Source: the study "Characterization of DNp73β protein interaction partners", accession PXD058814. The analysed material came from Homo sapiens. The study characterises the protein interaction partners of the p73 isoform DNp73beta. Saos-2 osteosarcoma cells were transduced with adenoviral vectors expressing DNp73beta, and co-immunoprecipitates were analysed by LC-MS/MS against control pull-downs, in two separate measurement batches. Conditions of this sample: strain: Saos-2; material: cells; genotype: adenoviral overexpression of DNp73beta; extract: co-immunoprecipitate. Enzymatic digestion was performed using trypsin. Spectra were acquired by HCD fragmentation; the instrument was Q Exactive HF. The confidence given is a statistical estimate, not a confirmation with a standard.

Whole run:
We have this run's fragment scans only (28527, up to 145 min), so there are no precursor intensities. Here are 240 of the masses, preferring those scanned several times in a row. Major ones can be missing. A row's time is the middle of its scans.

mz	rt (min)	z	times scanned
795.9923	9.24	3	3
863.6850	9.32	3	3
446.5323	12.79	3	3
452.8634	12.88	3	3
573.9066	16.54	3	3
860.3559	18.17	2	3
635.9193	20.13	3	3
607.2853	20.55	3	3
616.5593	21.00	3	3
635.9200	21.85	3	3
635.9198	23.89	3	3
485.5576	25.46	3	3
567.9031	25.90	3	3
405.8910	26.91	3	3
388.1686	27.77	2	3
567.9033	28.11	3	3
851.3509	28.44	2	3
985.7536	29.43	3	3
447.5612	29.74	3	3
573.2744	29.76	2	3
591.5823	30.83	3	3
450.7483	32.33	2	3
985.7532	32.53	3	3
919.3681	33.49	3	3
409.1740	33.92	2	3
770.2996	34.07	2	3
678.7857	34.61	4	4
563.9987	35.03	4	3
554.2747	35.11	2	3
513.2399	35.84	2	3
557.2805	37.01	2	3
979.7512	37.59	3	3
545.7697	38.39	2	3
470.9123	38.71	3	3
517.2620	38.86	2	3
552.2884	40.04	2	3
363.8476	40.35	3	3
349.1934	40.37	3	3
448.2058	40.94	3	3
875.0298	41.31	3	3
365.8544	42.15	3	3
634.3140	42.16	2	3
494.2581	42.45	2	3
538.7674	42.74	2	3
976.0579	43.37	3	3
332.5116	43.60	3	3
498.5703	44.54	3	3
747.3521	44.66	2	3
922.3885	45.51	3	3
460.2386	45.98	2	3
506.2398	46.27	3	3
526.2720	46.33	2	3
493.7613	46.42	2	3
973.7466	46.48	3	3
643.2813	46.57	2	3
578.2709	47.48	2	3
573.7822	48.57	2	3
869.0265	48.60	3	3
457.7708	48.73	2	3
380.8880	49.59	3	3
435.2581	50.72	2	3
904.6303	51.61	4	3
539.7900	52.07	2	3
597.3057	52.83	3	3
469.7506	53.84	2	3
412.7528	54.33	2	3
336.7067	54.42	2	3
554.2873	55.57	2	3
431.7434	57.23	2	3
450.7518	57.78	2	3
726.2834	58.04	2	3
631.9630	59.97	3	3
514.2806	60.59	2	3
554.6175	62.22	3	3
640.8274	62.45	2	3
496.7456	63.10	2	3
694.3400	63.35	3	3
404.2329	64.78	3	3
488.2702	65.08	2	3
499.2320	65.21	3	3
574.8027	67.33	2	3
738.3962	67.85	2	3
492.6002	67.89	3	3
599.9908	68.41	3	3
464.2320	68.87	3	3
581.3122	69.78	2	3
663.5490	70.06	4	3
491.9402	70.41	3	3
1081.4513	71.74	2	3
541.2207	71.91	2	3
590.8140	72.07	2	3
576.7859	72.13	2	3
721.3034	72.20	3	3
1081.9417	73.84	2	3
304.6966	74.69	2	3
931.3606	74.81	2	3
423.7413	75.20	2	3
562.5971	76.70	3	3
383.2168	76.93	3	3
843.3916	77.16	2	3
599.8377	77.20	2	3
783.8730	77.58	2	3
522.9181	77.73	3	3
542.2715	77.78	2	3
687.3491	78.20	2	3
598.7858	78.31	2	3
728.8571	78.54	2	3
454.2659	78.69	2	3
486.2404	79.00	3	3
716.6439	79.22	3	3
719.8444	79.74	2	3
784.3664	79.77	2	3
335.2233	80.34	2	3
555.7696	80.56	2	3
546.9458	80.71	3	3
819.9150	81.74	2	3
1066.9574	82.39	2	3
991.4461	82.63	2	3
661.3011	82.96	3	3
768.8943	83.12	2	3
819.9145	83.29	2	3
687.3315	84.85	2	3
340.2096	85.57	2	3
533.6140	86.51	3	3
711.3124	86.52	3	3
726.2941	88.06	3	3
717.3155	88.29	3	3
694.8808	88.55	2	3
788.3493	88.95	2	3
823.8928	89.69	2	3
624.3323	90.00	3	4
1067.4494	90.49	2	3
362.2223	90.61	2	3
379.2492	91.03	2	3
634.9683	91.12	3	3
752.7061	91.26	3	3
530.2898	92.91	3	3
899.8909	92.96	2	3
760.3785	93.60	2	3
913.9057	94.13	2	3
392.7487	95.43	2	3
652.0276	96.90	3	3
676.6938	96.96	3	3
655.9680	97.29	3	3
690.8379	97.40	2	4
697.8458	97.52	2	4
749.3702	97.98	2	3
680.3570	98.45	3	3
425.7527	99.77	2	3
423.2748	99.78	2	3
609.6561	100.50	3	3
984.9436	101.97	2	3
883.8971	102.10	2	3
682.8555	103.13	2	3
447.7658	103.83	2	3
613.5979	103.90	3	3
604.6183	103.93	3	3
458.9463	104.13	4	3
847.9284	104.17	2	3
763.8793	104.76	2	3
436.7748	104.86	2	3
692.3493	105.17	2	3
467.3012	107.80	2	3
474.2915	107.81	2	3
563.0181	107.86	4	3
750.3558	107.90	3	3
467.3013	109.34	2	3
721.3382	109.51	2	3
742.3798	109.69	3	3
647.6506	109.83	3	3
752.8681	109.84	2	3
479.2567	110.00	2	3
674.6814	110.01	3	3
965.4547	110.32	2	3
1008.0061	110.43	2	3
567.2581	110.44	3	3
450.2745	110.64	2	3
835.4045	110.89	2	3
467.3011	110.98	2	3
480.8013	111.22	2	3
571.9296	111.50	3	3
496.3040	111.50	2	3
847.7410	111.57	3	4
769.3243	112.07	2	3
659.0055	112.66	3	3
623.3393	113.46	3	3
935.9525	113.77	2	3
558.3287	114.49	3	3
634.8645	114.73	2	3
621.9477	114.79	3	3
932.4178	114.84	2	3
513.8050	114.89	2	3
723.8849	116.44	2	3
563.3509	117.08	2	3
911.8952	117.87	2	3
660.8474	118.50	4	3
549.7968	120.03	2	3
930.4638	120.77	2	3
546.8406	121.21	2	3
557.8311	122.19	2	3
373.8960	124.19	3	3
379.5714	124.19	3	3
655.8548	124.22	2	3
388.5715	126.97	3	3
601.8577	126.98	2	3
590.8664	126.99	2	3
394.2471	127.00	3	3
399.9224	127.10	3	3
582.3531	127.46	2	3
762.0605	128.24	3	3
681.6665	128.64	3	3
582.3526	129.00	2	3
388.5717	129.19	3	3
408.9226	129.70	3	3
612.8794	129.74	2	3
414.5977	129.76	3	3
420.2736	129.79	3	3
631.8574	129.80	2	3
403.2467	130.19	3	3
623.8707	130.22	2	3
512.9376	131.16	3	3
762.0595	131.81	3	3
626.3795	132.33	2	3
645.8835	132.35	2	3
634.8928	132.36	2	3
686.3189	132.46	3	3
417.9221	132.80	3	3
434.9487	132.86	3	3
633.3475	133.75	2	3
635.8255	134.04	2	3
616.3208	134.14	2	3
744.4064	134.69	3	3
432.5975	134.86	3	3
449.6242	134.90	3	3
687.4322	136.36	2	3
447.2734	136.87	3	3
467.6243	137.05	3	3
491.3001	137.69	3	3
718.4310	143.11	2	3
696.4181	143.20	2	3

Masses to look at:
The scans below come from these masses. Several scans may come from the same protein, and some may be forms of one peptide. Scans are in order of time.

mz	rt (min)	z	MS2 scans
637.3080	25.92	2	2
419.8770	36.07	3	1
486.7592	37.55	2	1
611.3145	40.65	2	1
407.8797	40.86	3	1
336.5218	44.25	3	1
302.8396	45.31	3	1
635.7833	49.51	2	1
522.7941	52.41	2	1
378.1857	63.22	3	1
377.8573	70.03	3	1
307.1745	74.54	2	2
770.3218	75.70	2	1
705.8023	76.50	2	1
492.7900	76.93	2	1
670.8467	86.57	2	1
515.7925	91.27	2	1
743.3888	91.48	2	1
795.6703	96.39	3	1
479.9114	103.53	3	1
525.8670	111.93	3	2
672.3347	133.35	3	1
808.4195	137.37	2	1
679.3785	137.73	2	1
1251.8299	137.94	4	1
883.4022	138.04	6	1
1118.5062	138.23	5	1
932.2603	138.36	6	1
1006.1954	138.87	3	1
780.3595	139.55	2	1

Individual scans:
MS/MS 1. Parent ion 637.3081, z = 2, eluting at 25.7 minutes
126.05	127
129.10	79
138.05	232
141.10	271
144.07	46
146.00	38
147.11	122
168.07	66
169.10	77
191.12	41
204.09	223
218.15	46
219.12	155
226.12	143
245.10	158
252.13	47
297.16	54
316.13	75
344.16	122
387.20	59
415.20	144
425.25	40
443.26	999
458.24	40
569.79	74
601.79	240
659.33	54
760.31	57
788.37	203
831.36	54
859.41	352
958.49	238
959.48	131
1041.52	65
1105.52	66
ID: M(ox)PTPDATTPQAK, very likely
Source protein: Tyrosine 3-monooxygenase (TH, P07101)
Interpreted peaks:
129.10,y1-H2O
147.11,y1
218.15,y2
245.10,b2
297.16,int PQA
425.25,y4-H2O
443.26,y4
831.36,b8

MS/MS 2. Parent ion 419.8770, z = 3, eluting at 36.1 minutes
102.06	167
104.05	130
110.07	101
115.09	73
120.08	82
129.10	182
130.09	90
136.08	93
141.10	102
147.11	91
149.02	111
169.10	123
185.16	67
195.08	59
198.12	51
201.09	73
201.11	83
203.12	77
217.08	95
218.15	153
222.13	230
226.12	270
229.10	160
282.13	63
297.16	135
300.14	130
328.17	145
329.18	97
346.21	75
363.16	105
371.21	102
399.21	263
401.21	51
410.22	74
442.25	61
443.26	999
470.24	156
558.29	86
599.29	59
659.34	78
Against scan 1, this peptide measures about 15.99 Da lighter. Shared peaks include that scan's y1, y2 and y4. Moved by the same mass: scan 1's b2 to 229.10.
ID: MPTPDATTPQAK, very likely
Source protein: Tyrosine 3-monooxygenase (TH, P07101)
Interpreted peaks:
104.05,immonium M
129.10,y1-H2O
130.09,y1-NH3
147.11,y1
201.11,a2
218.15,y2
222.13,y4(2+)
229.10,b2
297.16,int PQA
329.18,y3-NH3
346.21,y3
443.26,y4

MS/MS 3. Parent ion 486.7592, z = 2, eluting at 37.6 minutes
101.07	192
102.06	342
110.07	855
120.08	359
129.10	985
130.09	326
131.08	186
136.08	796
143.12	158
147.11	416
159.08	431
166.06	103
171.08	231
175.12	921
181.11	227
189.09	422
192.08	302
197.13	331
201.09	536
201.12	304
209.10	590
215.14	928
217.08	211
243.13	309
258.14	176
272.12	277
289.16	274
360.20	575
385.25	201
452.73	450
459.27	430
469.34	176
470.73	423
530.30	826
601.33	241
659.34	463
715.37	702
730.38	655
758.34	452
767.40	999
ID: ELAEAVAGGR, near certain
Source protein: SUMO-activating enzyme subunit 2 (UBA2, Q9UBT2)
Interpreted peaks:
102.06,a1
175.12,y1
215.14,a2
243.13,b2
272.12,int AEA
289.16,y3
360.20,y4
459.27,y5
530.30,y6
659.34,y7
730.38,y8

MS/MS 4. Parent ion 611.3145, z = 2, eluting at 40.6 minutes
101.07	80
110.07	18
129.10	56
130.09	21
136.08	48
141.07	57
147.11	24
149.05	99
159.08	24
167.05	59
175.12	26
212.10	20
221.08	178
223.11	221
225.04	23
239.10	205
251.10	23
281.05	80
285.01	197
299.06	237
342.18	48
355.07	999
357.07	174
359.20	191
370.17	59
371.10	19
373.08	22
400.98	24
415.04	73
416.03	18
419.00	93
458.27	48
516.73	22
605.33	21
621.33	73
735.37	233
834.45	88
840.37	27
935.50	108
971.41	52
ID: GTQTVNYVPSR, near certain
Source protein: Filamin-A (FLNA, P21333)
Interpreted peaks:
101.07,immonium Q
136.08,immonium Y
141.07,b2-H2O
159.08,b2
175.12,y1
342.18,y3-NH3
359.20,y3
370.17,b4-H2O
458.27,y4
621.33,y5
735.37,y6
834.45,y7
935.50,y8

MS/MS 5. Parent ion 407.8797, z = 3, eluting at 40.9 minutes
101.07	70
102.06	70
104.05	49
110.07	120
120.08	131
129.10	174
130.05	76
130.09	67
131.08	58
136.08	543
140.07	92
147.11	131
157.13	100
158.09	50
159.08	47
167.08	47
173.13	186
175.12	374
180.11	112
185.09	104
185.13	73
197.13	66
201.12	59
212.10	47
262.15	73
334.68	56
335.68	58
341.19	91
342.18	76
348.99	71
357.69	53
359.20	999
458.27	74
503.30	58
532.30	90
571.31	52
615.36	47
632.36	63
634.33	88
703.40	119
The same neutral mass as scan 4, at another charge and at about the same time. Shared peaks include scan 4's b2, y1, y3 and y4.
ID: GTQTVNYVPSR, near certain
Source protein: Filamin-A (FLNA, P21333)
Interpreted peaks:
101.07,immonium Q
131.08,a2
136.08,immonium Y
158.09,y1-NH3
159.08,b2
167.08,int PS-H2O
173.13,int TV-CO
175.12,y1
180.11,y3(2+)
185.09,int PS
197.13,int VP
201.12,int TV
262.15,y2
341.19,y3-H2O
342.18,y3-NH3
359.20,y3
458.27,y4

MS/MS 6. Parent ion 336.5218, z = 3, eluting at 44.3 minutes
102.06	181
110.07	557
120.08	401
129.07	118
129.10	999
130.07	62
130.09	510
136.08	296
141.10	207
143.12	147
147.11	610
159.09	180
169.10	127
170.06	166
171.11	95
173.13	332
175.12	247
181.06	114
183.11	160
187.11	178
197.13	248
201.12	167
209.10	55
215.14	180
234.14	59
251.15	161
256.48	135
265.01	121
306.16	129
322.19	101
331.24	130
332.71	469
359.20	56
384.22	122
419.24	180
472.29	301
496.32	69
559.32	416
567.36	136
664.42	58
ID: EDVPAHLVK, near certain
Source protein: Coiled-coil domain-containing protein 80 (CCDC80, Q76M96)
Interpreted peaks:
102.06,a1
110.07,immonium H
129.10,y1-H2O
130.09,y1-NH3
147.11,y1
306.16,int PAH
322.19,int AHL
332.71,y6(2+)
419.24,int PAHL
496.32,y4
567.36,y5
664.42,y6

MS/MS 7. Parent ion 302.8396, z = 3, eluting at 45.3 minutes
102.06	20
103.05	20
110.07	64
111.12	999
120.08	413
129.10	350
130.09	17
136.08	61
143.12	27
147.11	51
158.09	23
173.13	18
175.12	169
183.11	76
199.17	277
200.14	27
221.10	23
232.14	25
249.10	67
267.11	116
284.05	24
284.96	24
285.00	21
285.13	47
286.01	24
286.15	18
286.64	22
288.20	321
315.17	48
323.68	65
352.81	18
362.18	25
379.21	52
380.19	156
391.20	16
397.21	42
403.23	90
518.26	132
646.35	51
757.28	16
ID: LFKDDIR, near certain
Source protein: SUMO-activating enzyme subunit 2 (UBA2, Q9UBT2)
Interpreted peaks:
120.08,immonium F
158.09,y1-NH3
175.12,y1
288.20,y2
315.17,y5-NH3(2+)
323.68,y5(2+)
391.20,int FKD
397.21,y6(2+)
403.23,y3
518.26,y4
646.35,y5

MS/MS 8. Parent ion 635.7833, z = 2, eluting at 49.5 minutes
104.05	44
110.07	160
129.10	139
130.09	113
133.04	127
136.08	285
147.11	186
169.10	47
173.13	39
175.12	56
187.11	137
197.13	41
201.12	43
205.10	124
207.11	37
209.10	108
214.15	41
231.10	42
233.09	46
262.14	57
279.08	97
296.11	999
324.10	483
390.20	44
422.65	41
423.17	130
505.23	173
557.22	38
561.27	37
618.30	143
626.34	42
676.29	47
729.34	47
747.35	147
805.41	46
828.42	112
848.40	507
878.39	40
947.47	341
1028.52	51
ID: C(cam)YVTEIDQDK, near certain
Source protein: Filamin-A (FLNA, P21333)
Interpreted peaks:
129.10,y1-H2O
130.09,y1-NH3
133.04,a1
136.08,immonium Y
147.11,y1
173.13,int VT-CO
201.12,int VT
231.10,int TE
262.14,y2
296.11,a2
324.10,b2
390.20,y3
423.17,b3
505.23,y4
618.30,y5
729.34,y6-H2O
747.35,y6
848.40,y7
947.47,y8

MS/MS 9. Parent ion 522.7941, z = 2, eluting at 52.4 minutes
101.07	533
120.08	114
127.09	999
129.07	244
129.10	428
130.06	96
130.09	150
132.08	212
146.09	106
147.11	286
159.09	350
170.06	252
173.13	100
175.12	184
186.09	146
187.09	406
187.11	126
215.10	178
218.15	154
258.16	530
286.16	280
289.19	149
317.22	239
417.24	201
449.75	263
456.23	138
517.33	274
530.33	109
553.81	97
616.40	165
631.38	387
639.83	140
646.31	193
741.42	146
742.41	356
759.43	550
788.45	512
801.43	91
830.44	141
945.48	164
ID: AGQGDVSIGIK, very likely
Source protein: Filamin-A (FLNA, P21333) (or a close relative)
Interpreted peaks:
101.07,a2
129.07,b2
129.10,y1-H2O
130.09,y1-NH3
147.11,y1
317.22,y3
449.75,y9-H2O(2+)
517.33,y5
616.40,y6
788.45,y8

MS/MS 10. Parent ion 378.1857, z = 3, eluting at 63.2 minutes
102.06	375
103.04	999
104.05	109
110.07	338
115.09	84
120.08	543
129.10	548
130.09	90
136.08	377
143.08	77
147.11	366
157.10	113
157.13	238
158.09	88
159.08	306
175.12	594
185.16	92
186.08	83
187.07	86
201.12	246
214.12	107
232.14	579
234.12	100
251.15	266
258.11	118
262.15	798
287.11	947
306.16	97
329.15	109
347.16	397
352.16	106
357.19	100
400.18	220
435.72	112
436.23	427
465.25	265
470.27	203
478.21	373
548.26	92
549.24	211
ID: DAAAALAAMN(deam)GR, near certain
Source protein: Nucleolysin TIAR (TIAL1, Q01085)
Interpreted peaks:
104.05,immonium M
158.09,y1-NH3
159.08,a2
175.12,y1
187.07,b2
214.12,int AAA
232.14,y2
258.11,b3
329.15,b4
347.16,y3
400.18,b5
478.21,y4
549.24,y5

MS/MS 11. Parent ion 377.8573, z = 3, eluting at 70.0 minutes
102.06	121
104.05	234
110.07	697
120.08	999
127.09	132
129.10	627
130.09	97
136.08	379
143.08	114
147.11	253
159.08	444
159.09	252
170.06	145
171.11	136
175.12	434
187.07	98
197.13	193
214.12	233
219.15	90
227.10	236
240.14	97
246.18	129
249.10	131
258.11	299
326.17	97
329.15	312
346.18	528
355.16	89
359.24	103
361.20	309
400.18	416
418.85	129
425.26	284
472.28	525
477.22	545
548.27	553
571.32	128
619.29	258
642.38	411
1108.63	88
Relative to scan 10, this peptide measures about 0.99 Da lighter. Recurring here: scan 10's b2, b3, b4, b5 and y1. Shifted by that mass: scan 10's y3 to 346.18, y4 to 477.22, y5 to 548.27.
ID: DAAAALAAMNGR, near certain
Source protein: Nucleolysin TIAR (TIAL1, Q01085)
Interpreted peaks:
104.05,immonium M
159.08,a2
175.12,y1
187.07,b2
214.12,int AAA
258.11,b3
329.15,b4
346.18,y3
400.18,b5
477.22,y4
548.27,y5
619.29,y6

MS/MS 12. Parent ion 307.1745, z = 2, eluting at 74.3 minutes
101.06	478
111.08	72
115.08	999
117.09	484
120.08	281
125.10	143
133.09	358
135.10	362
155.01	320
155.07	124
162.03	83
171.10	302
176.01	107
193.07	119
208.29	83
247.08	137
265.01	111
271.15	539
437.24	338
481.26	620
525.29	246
ID: no confident match

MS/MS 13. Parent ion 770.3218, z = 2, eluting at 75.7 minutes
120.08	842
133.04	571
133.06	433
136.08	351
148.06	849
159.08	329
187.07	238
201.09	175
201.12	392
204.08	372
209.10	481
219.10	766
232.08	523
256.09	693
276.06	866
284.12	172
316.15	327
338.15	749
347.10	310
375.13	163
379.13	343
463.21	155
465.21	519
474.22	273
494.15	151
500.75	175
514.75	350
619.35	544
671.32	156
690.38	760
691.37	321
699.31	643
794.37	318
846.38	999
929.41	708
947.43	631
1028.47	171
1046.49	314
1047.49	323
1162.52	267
ID: AHEPTYFTVDC(cam)AE, near certain
Source protein: Filamin-A (FLNA, P21333)
Interpreted peaks:
120.08,immonium F
133.04,immonium C(cam)
136.08,immonium Y
148.06,y1
201.09,y2-H2O
201.12,int TV
204.08,int C(cam)A-CO
209.10,b2
219.10,y2
232.08,int C(cam)A
276.06,int DC(cam)
316.15,int TVD
338.15,b3
347.10,int DC(cam)A
375.13,int VDC(cam)
379.13,y3
463.21,int FTVD
465.21,b8-H2O(2+)
474.22,b8(2+)
494.15,y4
514.75,b9-H2O(2+)
699.31,b6
846.38,b7
929.41,b8-H2O
947.43,b8
1028.47,b9-H2O
1046.49,b9
1047.49,b9 M+1

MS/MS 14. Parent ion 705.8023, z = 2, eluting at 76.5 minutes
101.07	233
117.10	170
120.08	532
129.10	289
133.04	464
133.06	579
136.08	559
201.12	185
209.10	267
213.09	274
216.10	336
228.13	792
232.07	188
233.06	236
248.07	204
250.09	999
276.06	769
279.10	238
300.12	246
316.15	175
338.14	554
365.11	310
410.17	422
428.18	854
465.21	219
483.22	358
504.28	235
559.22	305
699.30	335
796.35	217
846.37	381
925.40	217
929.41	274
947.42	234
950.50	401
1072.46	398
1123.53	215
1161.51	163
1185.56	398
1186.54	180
Compared with scan 13, this peptide measures about 129.04 Da lighter. The peaks in common include scan 13's b2, b3, b6, b7 and b8. Moved by the same mass: scan 13's y3 to 250.09 (y2 here), y4 to 365.11 (y3 here).
ID: AHEPTYFTVDC(cam)A, near certain
Source protein: Filamin-A (FLNA, P21333)
Interpreted peaks:
120.08,immonium F
133.04,immonium C(cam)
136.08,immonium Y
209.10,b2
232.07,y2-H2O
250.09,y2
316.15,int TVD
338.14,b3
365.11,y3
465.21,b8-H2O(2+)
699.30,b6
846.37,b7
929.41,b8-H2O
947.42,b8
1161.51,b10

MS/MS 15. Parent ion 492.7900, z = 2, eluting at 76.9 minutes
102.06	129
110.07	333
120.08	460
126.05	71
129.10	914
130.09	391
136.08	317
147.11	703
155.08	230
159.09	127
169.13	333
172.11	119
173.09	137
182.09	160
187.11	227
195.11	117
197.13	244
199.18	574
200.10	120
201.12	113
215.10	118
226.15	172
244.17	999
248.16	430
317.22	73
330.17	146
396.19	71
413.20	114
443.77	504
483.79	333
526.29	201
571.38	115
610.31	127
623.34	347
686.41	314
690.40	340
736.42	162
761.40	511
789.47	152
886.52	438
ID: QAVDLTLPK, near certain
Source protein: X-ray repair cross-complementing protein 6 (XRCC6, P12956)
Interpreted peaks:
129.10,y1-H2O
130.09,y1-NH3
147.11,y1
172.11,a2
182.09,b2-H2O
200.10,b2
226.15,y2-H2O
244.17,y2
330.17,int DLT
396.19,b4-H2O
483.79,precursor-H2O(2+)
571.38,y5
610.31,b6-H2O
686.41,y6

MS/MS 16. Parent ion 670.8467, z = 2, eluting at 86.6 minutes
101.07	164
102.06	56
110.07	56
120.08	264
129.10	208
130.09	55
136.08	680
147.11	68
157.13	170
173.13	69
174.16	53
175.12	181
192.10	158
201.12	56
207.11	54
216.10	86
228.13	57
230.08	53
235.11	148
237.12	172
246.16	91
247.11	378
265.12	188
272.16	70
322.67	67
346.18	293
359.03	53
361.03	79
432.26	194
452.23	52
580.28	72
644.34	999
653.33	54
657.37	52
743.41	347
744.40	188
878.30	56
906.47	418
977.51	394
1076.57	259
ID: YTVAYVPDVTGR, near certain
Source protein: Filamin-A (FLNA, P21333)
Interpreted peaks:
136.08,immonium Y
173.13,int TV-CO
175.12,y1
201.12,int TV
207.11,int AY-CO
235.11,int AY
237.12,a2
247.11,b2-H2O
265.12,b2
272.16,int TVA
322.67,y6(2+)
346.18,b3-H2O
432.26,y4
580.28,b5-H2O
644.34,y6
743.41,y7
906.47,y8
977.51,y9
1076.57,y10

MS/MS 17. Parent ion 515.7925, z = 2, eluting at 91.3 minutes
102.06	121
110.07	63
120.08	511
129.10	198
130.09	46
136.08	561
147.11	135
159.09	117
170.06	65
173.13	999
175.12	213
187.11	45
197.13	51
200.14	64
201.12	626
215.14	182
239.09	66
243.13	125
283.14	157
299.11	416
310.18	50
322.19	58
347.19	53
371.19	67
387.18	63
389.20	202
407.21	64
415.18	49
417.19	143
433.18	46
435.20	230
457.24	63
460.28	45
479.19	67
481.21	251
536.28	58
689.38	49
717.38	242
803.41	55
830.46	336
ID: SILEQLAEK, very likely
Source protein: Multifunctional protein CAD (CAD, P27708)
Interpreted peaks:
102.06,immonium E
129.10,y1-H2O
130.09,y1-NH3
147.11,y1
173.13,a2
201.12,b2
347.19,y3
371.19,int LEQ
460.28,y4
717.38,y6
830.46,y7

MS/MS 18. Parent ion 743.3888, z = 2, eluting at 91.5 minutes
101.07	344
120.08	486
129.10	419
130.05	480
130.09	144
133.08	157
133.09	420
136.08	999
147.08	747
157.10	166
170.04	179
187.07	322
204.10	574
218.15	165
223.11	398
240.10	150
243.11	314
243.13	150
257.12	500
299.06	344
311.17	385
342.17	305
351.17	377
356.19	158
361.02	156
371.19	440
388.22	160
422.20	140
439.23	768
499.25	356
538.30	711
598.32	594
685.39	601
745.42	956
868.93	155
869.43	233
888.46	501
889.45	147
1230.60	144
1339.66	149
ID: LEQQVPVNQVFGQ, near certain
Source protein: Large ribosomal subunit protein uL3 (RPL3, P39023)
Interpreted peaks:
101.07,immonium Q
120.08,immonium F
130.05,y1-NH3
147.08,y1
187.07,y2-NH3
204.10,y2
243.13,b2
311.17,int PVN
342.17,int VNQ
351.17,y3
356.19,int QQV
371.19,b3
439.23,int PVNQ
499.25,b4
538.30,int PVNQV
598.32,b5
888.46,y8

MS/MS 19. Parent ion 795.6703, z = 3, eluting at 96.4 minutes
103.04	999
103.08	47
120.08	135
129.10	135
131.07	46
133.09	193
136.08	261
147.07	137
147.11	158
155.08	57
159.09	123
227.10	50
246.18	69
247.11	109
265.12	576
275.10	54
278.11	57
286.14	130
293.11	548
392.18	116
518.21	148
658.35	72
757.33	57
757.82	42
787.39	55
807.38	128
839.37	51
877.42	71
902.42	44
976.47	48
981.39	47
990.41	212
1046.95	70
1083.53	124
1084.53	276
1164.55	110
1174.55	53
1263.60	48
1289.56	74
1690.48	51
ID: EYIGDMYSHDGNTDEPEWVK, near certain
Source protein: Calumenin (CALU, O43852)
Interpreted peaks:
129.10,y1-H2O
136.08,immonium Y
147.11,y1
159.09,immonium W
227.10,int EP
246.18,y2
265.12,a2
275.10,b2-H2O
286.14,int IGD
293.11,b2
658.35,y5
757.33,y13(2+)
787.39,y6
902.42,y7
990.41,y17(2+)
1046.95,y18(2+)
1174.55,y10
1289.56,y11

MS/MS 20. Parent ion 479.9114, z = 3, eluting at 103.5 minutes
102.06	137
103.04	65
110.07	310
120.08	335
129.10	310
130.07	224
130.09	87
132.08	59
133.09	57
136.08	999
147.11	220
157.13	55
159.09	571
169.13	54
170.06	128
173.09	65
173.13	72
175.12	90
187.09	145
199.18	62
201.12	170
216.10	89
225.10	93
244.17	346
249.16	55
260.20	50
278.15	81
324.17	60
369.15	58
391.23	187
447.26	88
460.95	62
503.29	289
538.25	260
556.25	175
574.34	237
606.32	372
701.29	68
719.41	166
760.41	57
ID: HSVMTYLSQFPK, near certain
Source protein: Filamin-A (FLNA, P21333) (or a close relative)
Interpreted peaks:
110.07,immonium H
120.08,immonium F
129.10,y1-H2O
130.09,y1-NH3
136.08,immonium Y
147.11,y1
173.13,int LS-CO
201.12,int LS
216.10,int SQ
225.10,b2
244.17,y2
324.17,b3
391.23,y3
538.25,b5-H2O
556.25,b5
606.32,y5
719.41,y6

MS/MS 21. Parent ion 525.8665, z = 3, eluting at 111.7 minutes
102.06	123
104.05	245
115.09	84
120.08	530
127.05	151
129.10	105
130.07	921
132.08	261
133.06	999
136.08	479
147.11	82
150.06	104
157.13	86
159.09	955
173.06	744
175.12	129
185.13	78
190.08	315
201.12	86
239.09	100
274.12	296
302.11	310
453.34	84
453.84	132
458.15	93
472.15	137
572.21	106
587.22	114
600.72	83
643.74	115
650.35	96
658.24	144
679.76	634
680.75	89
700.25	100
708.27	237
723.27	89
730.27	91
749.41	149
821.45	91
ID: not identified

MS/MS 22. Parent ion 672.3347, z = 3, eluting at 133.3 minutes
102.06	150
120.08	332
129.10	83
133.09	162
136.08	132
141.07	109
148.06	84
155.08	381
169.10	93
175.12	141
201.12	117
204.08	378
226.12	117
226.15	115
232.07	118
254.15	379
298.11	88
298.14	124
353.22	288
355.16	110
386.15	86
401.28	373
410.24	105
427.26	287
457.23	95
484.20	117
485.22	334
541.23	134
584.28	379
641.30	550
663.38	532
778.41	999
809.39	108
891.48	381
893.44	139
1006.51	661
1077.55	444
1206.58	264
ID: C(cam)APGVVGPAEADIDFDIIR, near certain
Source protein: Filamin-A (FLNA, P21333)
Interpreted peaks:
102.06,immonium E
120.08,immonium F
155.08,int PG
169.10,int AP
175.12,y1
204.08,a2
226.12,int APG
232.07,b2
254.15,int PGV
298.14,int PAE
353.22,int PGVV
355.16,int GPAE
386.15,b4
401.28,y3
484.20,int PAEAD
485.22,b5
584.28,b6
641.30,b7
663.38,y5
778.41,y6
809.39,b9
891.48,y7
1006.51,y8
1077.55,y9
1206.58,y10

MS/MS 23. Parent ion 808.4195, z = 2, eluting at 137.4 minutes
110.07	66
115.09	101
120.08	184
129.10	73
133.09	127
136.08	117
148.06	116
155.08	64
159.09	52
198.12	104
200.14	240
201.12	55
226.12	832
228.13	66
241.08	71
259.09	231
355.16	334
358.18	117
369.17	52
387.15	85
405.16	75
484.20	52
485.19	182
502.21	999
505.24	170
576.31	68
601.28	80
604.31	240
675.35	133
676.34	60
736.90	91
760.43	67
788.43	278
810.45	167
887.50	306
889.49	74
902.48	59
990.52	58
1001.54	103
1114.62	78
ID: NIPPYFVALVPQEE, very likely
Source protein: X-ray repair cross-complementing protein 6 (XRCC6, P12956)
Interpreted peaks:
120.08,immonium F
136.08,immonium Y
148.06,y1
200.14,a2
228.13,b2
259.09,y2-H2O
355.16,int PQE
358.18,int PPY
387.15,y3-H2O
405.16,y3
484.20,y4-H2O
485.19,y4-NH3
502.21,y4
505.24,int PPYF
601.28,y5
604.31,int PPYFV
675.35,int PPYFVA
902.48,b8
1114.62,b10

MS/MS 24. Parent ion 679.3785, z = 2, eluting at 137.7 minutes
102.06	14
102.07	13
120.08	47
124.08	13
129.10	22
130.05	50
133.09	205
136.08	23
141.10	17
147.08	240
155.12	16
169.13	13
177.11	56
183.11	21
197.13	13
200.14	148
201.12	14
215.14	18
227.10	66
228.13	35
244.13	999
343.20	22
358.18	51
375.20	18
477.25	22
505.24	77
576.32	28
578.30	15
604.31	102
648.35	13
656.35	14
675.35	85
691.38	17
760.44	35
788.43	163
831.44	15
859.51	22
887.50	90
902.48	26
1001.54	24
Compared with scan 23, the neutral mass is about 258.08 Da lighter. The peaks in common include that scan's b2 and b8. Shifted by that mass: scan 23's y3 to 147.08 (y1 here), y4 to 244.13 (y2 here), y5 to 343.20 (y3 here).
ID: NIPPYFVALVPQ, near certain
Source protein: X-ray repair cross-complementing protein 6 (XRCC6, P12956)
Interpreted peaks:
120.08,immonium F
130.05,y1-NH3
136.08,immonium Y
147.08,y1
169.13,int VP-CO
197.13,int VP
200.14,a2
227.10,y2-NH3
228.13,b2
244.13,y2
343.20,y3
358.18,int PPY
505.24,int PPYF
604.31,int PPYFV
675.35,int PPYFVA
691.38,int PYFVAL
831.44,b7
902.48,b8

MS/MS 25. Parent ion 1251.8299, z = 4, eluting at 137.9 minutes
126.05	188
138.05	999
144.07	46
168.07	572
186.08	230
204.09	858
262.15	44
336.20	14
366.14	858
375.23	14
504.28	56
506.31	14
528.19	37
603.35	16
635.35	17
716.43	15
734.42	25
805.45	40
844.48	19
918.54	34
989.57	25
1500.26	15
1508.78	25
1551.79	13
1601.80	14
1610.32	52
ID: VVHAVEVALATFNAESN(HexNAc5Hex6)GSYLQLVEISR, very likely
Source protein: Alpha-2-HS-glycoprotein (AHSG, P12763, Bos taurus), a common contaminant
Interpreted peaks:
138.05,HexNAc fragment oxonium
144.07,HexNAc fragment oxonium
168.07,HexNAc-2H2O oxonium
186.08,HexNAc-H2O oxonium
204.09,HexNAc oxonium
262.15,y2
336.20,b3
366.14,HexHexNAc oxonium
375.23,y3
504.28,y4
506.31,b5
528.19,Hex2HexNAc oxonium
603.35,y5
635.35,b6
716.43,y6
734.42,b7
805.45,b8
844.48,y7
918.54,b9
989.57,b10
1508.78,Y0(2+)
1610.32,Y1(2+)

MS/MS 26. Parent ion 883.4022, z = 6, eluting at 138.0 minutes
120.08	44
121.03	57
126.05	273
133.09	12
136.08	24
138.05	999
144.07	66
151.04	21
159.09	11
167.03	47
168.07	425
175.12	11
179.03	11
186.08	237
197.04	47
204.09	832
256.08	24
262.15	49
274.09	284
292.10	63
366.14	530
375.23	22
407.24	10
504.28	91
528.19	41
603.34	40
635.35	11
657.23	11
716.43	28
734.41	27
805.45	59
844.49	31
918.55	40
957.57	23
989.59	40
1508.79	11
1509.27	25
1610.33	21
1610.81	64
ID: VVHAVEVALATFNAESN(HexNAc5Hex6NeuAc1)GSYLQLVEISR, very likely
Source protein: Alpha-2-HS-glycoprotein (AHSG, P12763, Bos taurus), a common contaminant
Interpreted peaks:
120.08,immonium F
136.08,immonium Y
138.05,HexNAc fragment oxonium
144.07,HexNAc fragment oxonium
168.07,HexNAc-2H2O oxonium
175.12,y1
186.08,HexNAc-H2O oxonium
204.09,HexNAc oxonium
262.15,y2
274.09,NeuAc-H2O oxonium
292.10,NeuAc oxonium
366.14,HexHexNAc oxonium
375.23,y3
407.24,b4
504.28,y4
528.19,Hex2HexNAc oxonium
603.34,y5
635.35,b6
657.23,HexHexNAcNeuAc oxonium
716.43,y6
734.41,b7
805.45,b8
844.49,y7
918.55,b9
957.57,y8
989.59,b10
1508.79,Y0(2+)
1610.33,Y1(2+)

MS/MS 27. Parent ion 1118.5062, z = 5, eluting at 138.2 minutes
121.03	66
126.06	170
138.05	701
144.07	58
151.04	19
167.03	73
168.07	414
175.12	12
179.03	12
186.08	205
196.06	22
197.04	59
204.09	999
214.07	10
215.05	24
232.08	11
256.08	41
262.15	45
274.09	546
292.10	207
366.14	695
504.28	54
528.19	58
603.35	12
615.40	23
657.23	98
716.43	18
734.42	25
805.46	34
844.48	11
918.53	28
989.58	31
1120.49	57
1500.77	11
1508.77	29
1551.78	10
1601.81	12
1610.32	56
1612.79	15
ID: VVHAVEVALATFNAESN(HexNAc5Hex6NeuAc2)GSYLQLVEISR selected as M+2, very likely
Source protein: Alpha-2-HS-glycoprotein (AHSG, P12763, Bos taurus), a common contaminant
Interpreted peaks:
138.05,HexNAc fragment oxonium
144.07,HexNAc fragment oxonium
168.07,HexNAc-2H2O oxonium
175.12,y1
186.08,HexNAc-H2O oxonium
204.09,HexNAc oxonium
262.15,y2
274.09,NeuAc-H2O oxonium
292.10,NeuAc oxonium
366.14,HexHexNAc oxonium
504.28,y4
528.19,Hex2HexNAc oxonium
603.35,y5
657.23,HexHexNAcNeuAc oxonium
716.43,y6
734.42,b7
805.46,b8
844.48,y7
918.53,b9
989.58,b10
1508.77,Y0(2+)
1610.32,Y1(2+)

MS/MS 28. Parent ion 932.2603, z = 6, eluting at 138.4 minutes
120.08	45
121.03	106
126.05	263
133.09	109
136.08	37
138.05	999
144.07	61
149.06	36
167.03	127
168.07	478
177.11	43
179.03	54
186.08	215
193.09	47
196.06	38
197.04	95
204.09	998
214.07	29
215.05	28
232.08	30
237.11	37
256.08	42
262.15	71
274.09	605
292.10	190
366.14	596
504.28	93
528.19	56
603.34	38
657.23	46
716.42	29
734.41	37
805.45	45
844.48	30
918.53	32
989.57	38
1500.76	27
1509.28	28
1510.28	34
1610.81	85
ID: not identified

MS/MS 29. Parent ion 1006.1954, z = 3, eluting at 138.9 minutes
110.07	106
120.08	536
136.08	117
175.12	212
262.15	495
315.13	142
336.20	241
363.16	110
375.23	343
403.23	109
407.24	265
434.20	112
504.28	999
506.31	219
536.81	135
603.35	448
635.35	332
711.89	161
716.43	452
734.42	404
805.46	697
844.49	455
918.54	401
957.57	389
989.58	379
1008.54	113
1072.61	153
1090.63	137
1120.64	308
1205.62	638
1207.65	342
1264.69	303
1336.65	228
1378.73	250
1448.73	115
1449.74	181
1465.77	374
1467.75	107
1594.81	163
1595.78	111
ID: VVHAVEVALATFNAESNGSYLQLVEISR, near certain
Source protein: Alpha-2-HS-glycoprotein (AHSG, P12763, Bos taurus), a common contaminant
Interpreted peaks:
110.07,immonium H
120.08,immonium F
136.08,immonium Y
175.12,y1
262.15,y2
315.13,int NAE
336.20,b3
363.16,int TFN
375.23,y3
403.23,b8(2+)
407.24,b4
434.20,int ATFN
504.28,y4
506.31,b5
536.81,b11-H2O(2+)
603.35,y5
635.35,b6
711.89,b14(2+)
716.43,y6
734.42,b7
805.46,b8
844.49,y7
918.54,b9
957.57,y8
989.58,b10
1072.61,b11-H2O
1090.63,b11
1120.64,y9
1207.65,y10
1264.69,y11
1378.73,y12
1448.73,y13-NH3
1449.74,y13-NH3 M+1
1465.77,y13
1594.81,y14

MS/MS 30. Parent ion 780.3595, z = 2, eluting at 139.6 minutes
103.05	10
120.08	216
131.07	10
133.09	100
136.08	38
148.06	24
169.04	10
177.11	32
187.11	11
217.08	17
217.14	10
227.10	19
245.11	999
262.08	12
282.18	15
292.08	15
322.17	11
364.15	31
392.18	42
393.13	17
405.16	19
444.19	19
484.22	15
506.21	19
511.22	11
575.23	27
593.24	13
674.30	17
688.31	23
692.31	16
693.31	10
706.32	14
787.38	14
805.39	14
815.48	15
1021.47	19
ID: VSLTC(cam)MITDFFPE, near certain
Interpreted peaks:
120.08,immonium F
148.06,y1
187.11,b2
217.08,int TD
227.10,y2-H2O
245.11,y2
262.08,int TC(cam)
282.18,b3-H2O
292.08,int C(cam)M
364.15,int TDF
392.18,y3
393.13,int TC(cam)M
405.16,int C(cam)MI
506.21,int LTC(cam)M
511.22,int TDFF
674.30,b6-H2O
692.31,b6
787.38,b7-H2O
805.39,b7
1021.47,b9

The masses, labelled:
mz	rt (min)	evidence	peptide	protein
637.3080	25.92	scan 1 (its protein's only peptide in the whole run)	M(ox)PTPDATTPQAK	TH (rests on one peptide)
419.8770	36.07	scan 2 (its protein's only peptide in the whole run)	MPTPDATTPQAK	TH (rests on one peptide)
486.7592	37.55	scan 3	ELAEAVAGGR	UBA2
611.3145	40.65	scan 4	GTQTVNYVPSR	FLNA
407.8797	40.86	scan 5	GTQTVNYVPSR	FLNA
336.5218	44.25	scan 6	EDVPAHLVK	CCDC80
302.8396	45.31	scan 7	LFKDDIR	UBA2
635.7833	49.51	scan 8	C(cam)YVTEIDQDK	FLNA
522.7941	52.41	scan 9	AGQGDVSIGIK	FLNA (or a close relative)
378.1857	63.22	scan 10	DAAAALAAMN(deam)GR	TIAL1
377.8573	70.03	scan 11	DAAAALAAMNGR	TIAL1
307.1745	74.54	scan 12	unknown	-
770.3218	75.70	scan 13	AHEPTYFTVDC(cam)AE	FLNA
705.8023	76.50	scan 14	AHEPTYFTVDC(cam)A	FLNA
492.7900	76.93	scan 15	QAVDLTLPK	XRCC6
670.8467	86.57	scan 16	YTVAYVPDVTGR	FLNA
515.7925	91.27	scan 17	SILEQLAEK	CAD
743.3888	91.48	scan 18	LEQQVPVNQVFGQ	RPL3
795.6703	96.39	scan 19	EYIGDMYSHDGNTDEPEWVK	CALU
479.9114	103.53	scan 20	HSVMTYLSQFPK	FLNA (or a close relative)
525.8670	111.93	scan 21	unknown	-
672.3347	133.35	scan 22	C(cam)APGVVGPAEADIDFDIIR	FLNA
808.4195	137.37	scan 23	NIPPYFVALVPQEE	XRCC6
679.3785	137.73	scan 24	NIPPYFVALVPQ	XRCC6
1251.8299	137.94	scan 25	VVHAVEVALATFNAESN(HexNAc5Hex6)GSYLQLVEISR	AHSG of Bos taurus, a contaminant
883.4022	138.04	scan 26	VVHAVEVALATFNAESN(HexNAc5Hex6NeuAc1)GSYLQLVEISR	AHSG of Bos taurus, a contaminant
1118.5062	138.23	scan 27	VVHAVEVALATFNAESN(HexNAc5Hex6NeuAc2)GSYLQLVEISR selected as M+2	AHSG of Bos taurus, a contaminant
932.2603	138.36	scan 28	unknown	-
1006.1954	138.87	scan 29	VVHAVEVALATFNAESNGSYLQLVEISR	AHSG of Bos taurus, a contaminant
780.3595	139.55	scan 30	VSLTC(cam)MITDFFPE	-

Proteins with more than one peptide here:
- Scans 3 and 7: 2 peptides of SUMO-activating enzyme subunit 2 (UBA2, Q9UBT2). These scans cover residues 10-19 and 258-264 of its 640 residues.
- Scans 4, 5, 8, 9, 13, 14, 16, 20 and 22: 8 peptides of Filamin-A (FLNA, P21333). These scans cover residues 255-266, 786-828, 1505-1515, 1604-1615 and 2378-2387 of its 2647 residues. 2 of the peptides could also come from a close relative.
- Scans 15, 23 and 24: 3 peptides of X-ray repair cross-complementing protein 6 (XRCC6, P12956). These scans cover residues 405-418 and 502-510 of its 609 residues.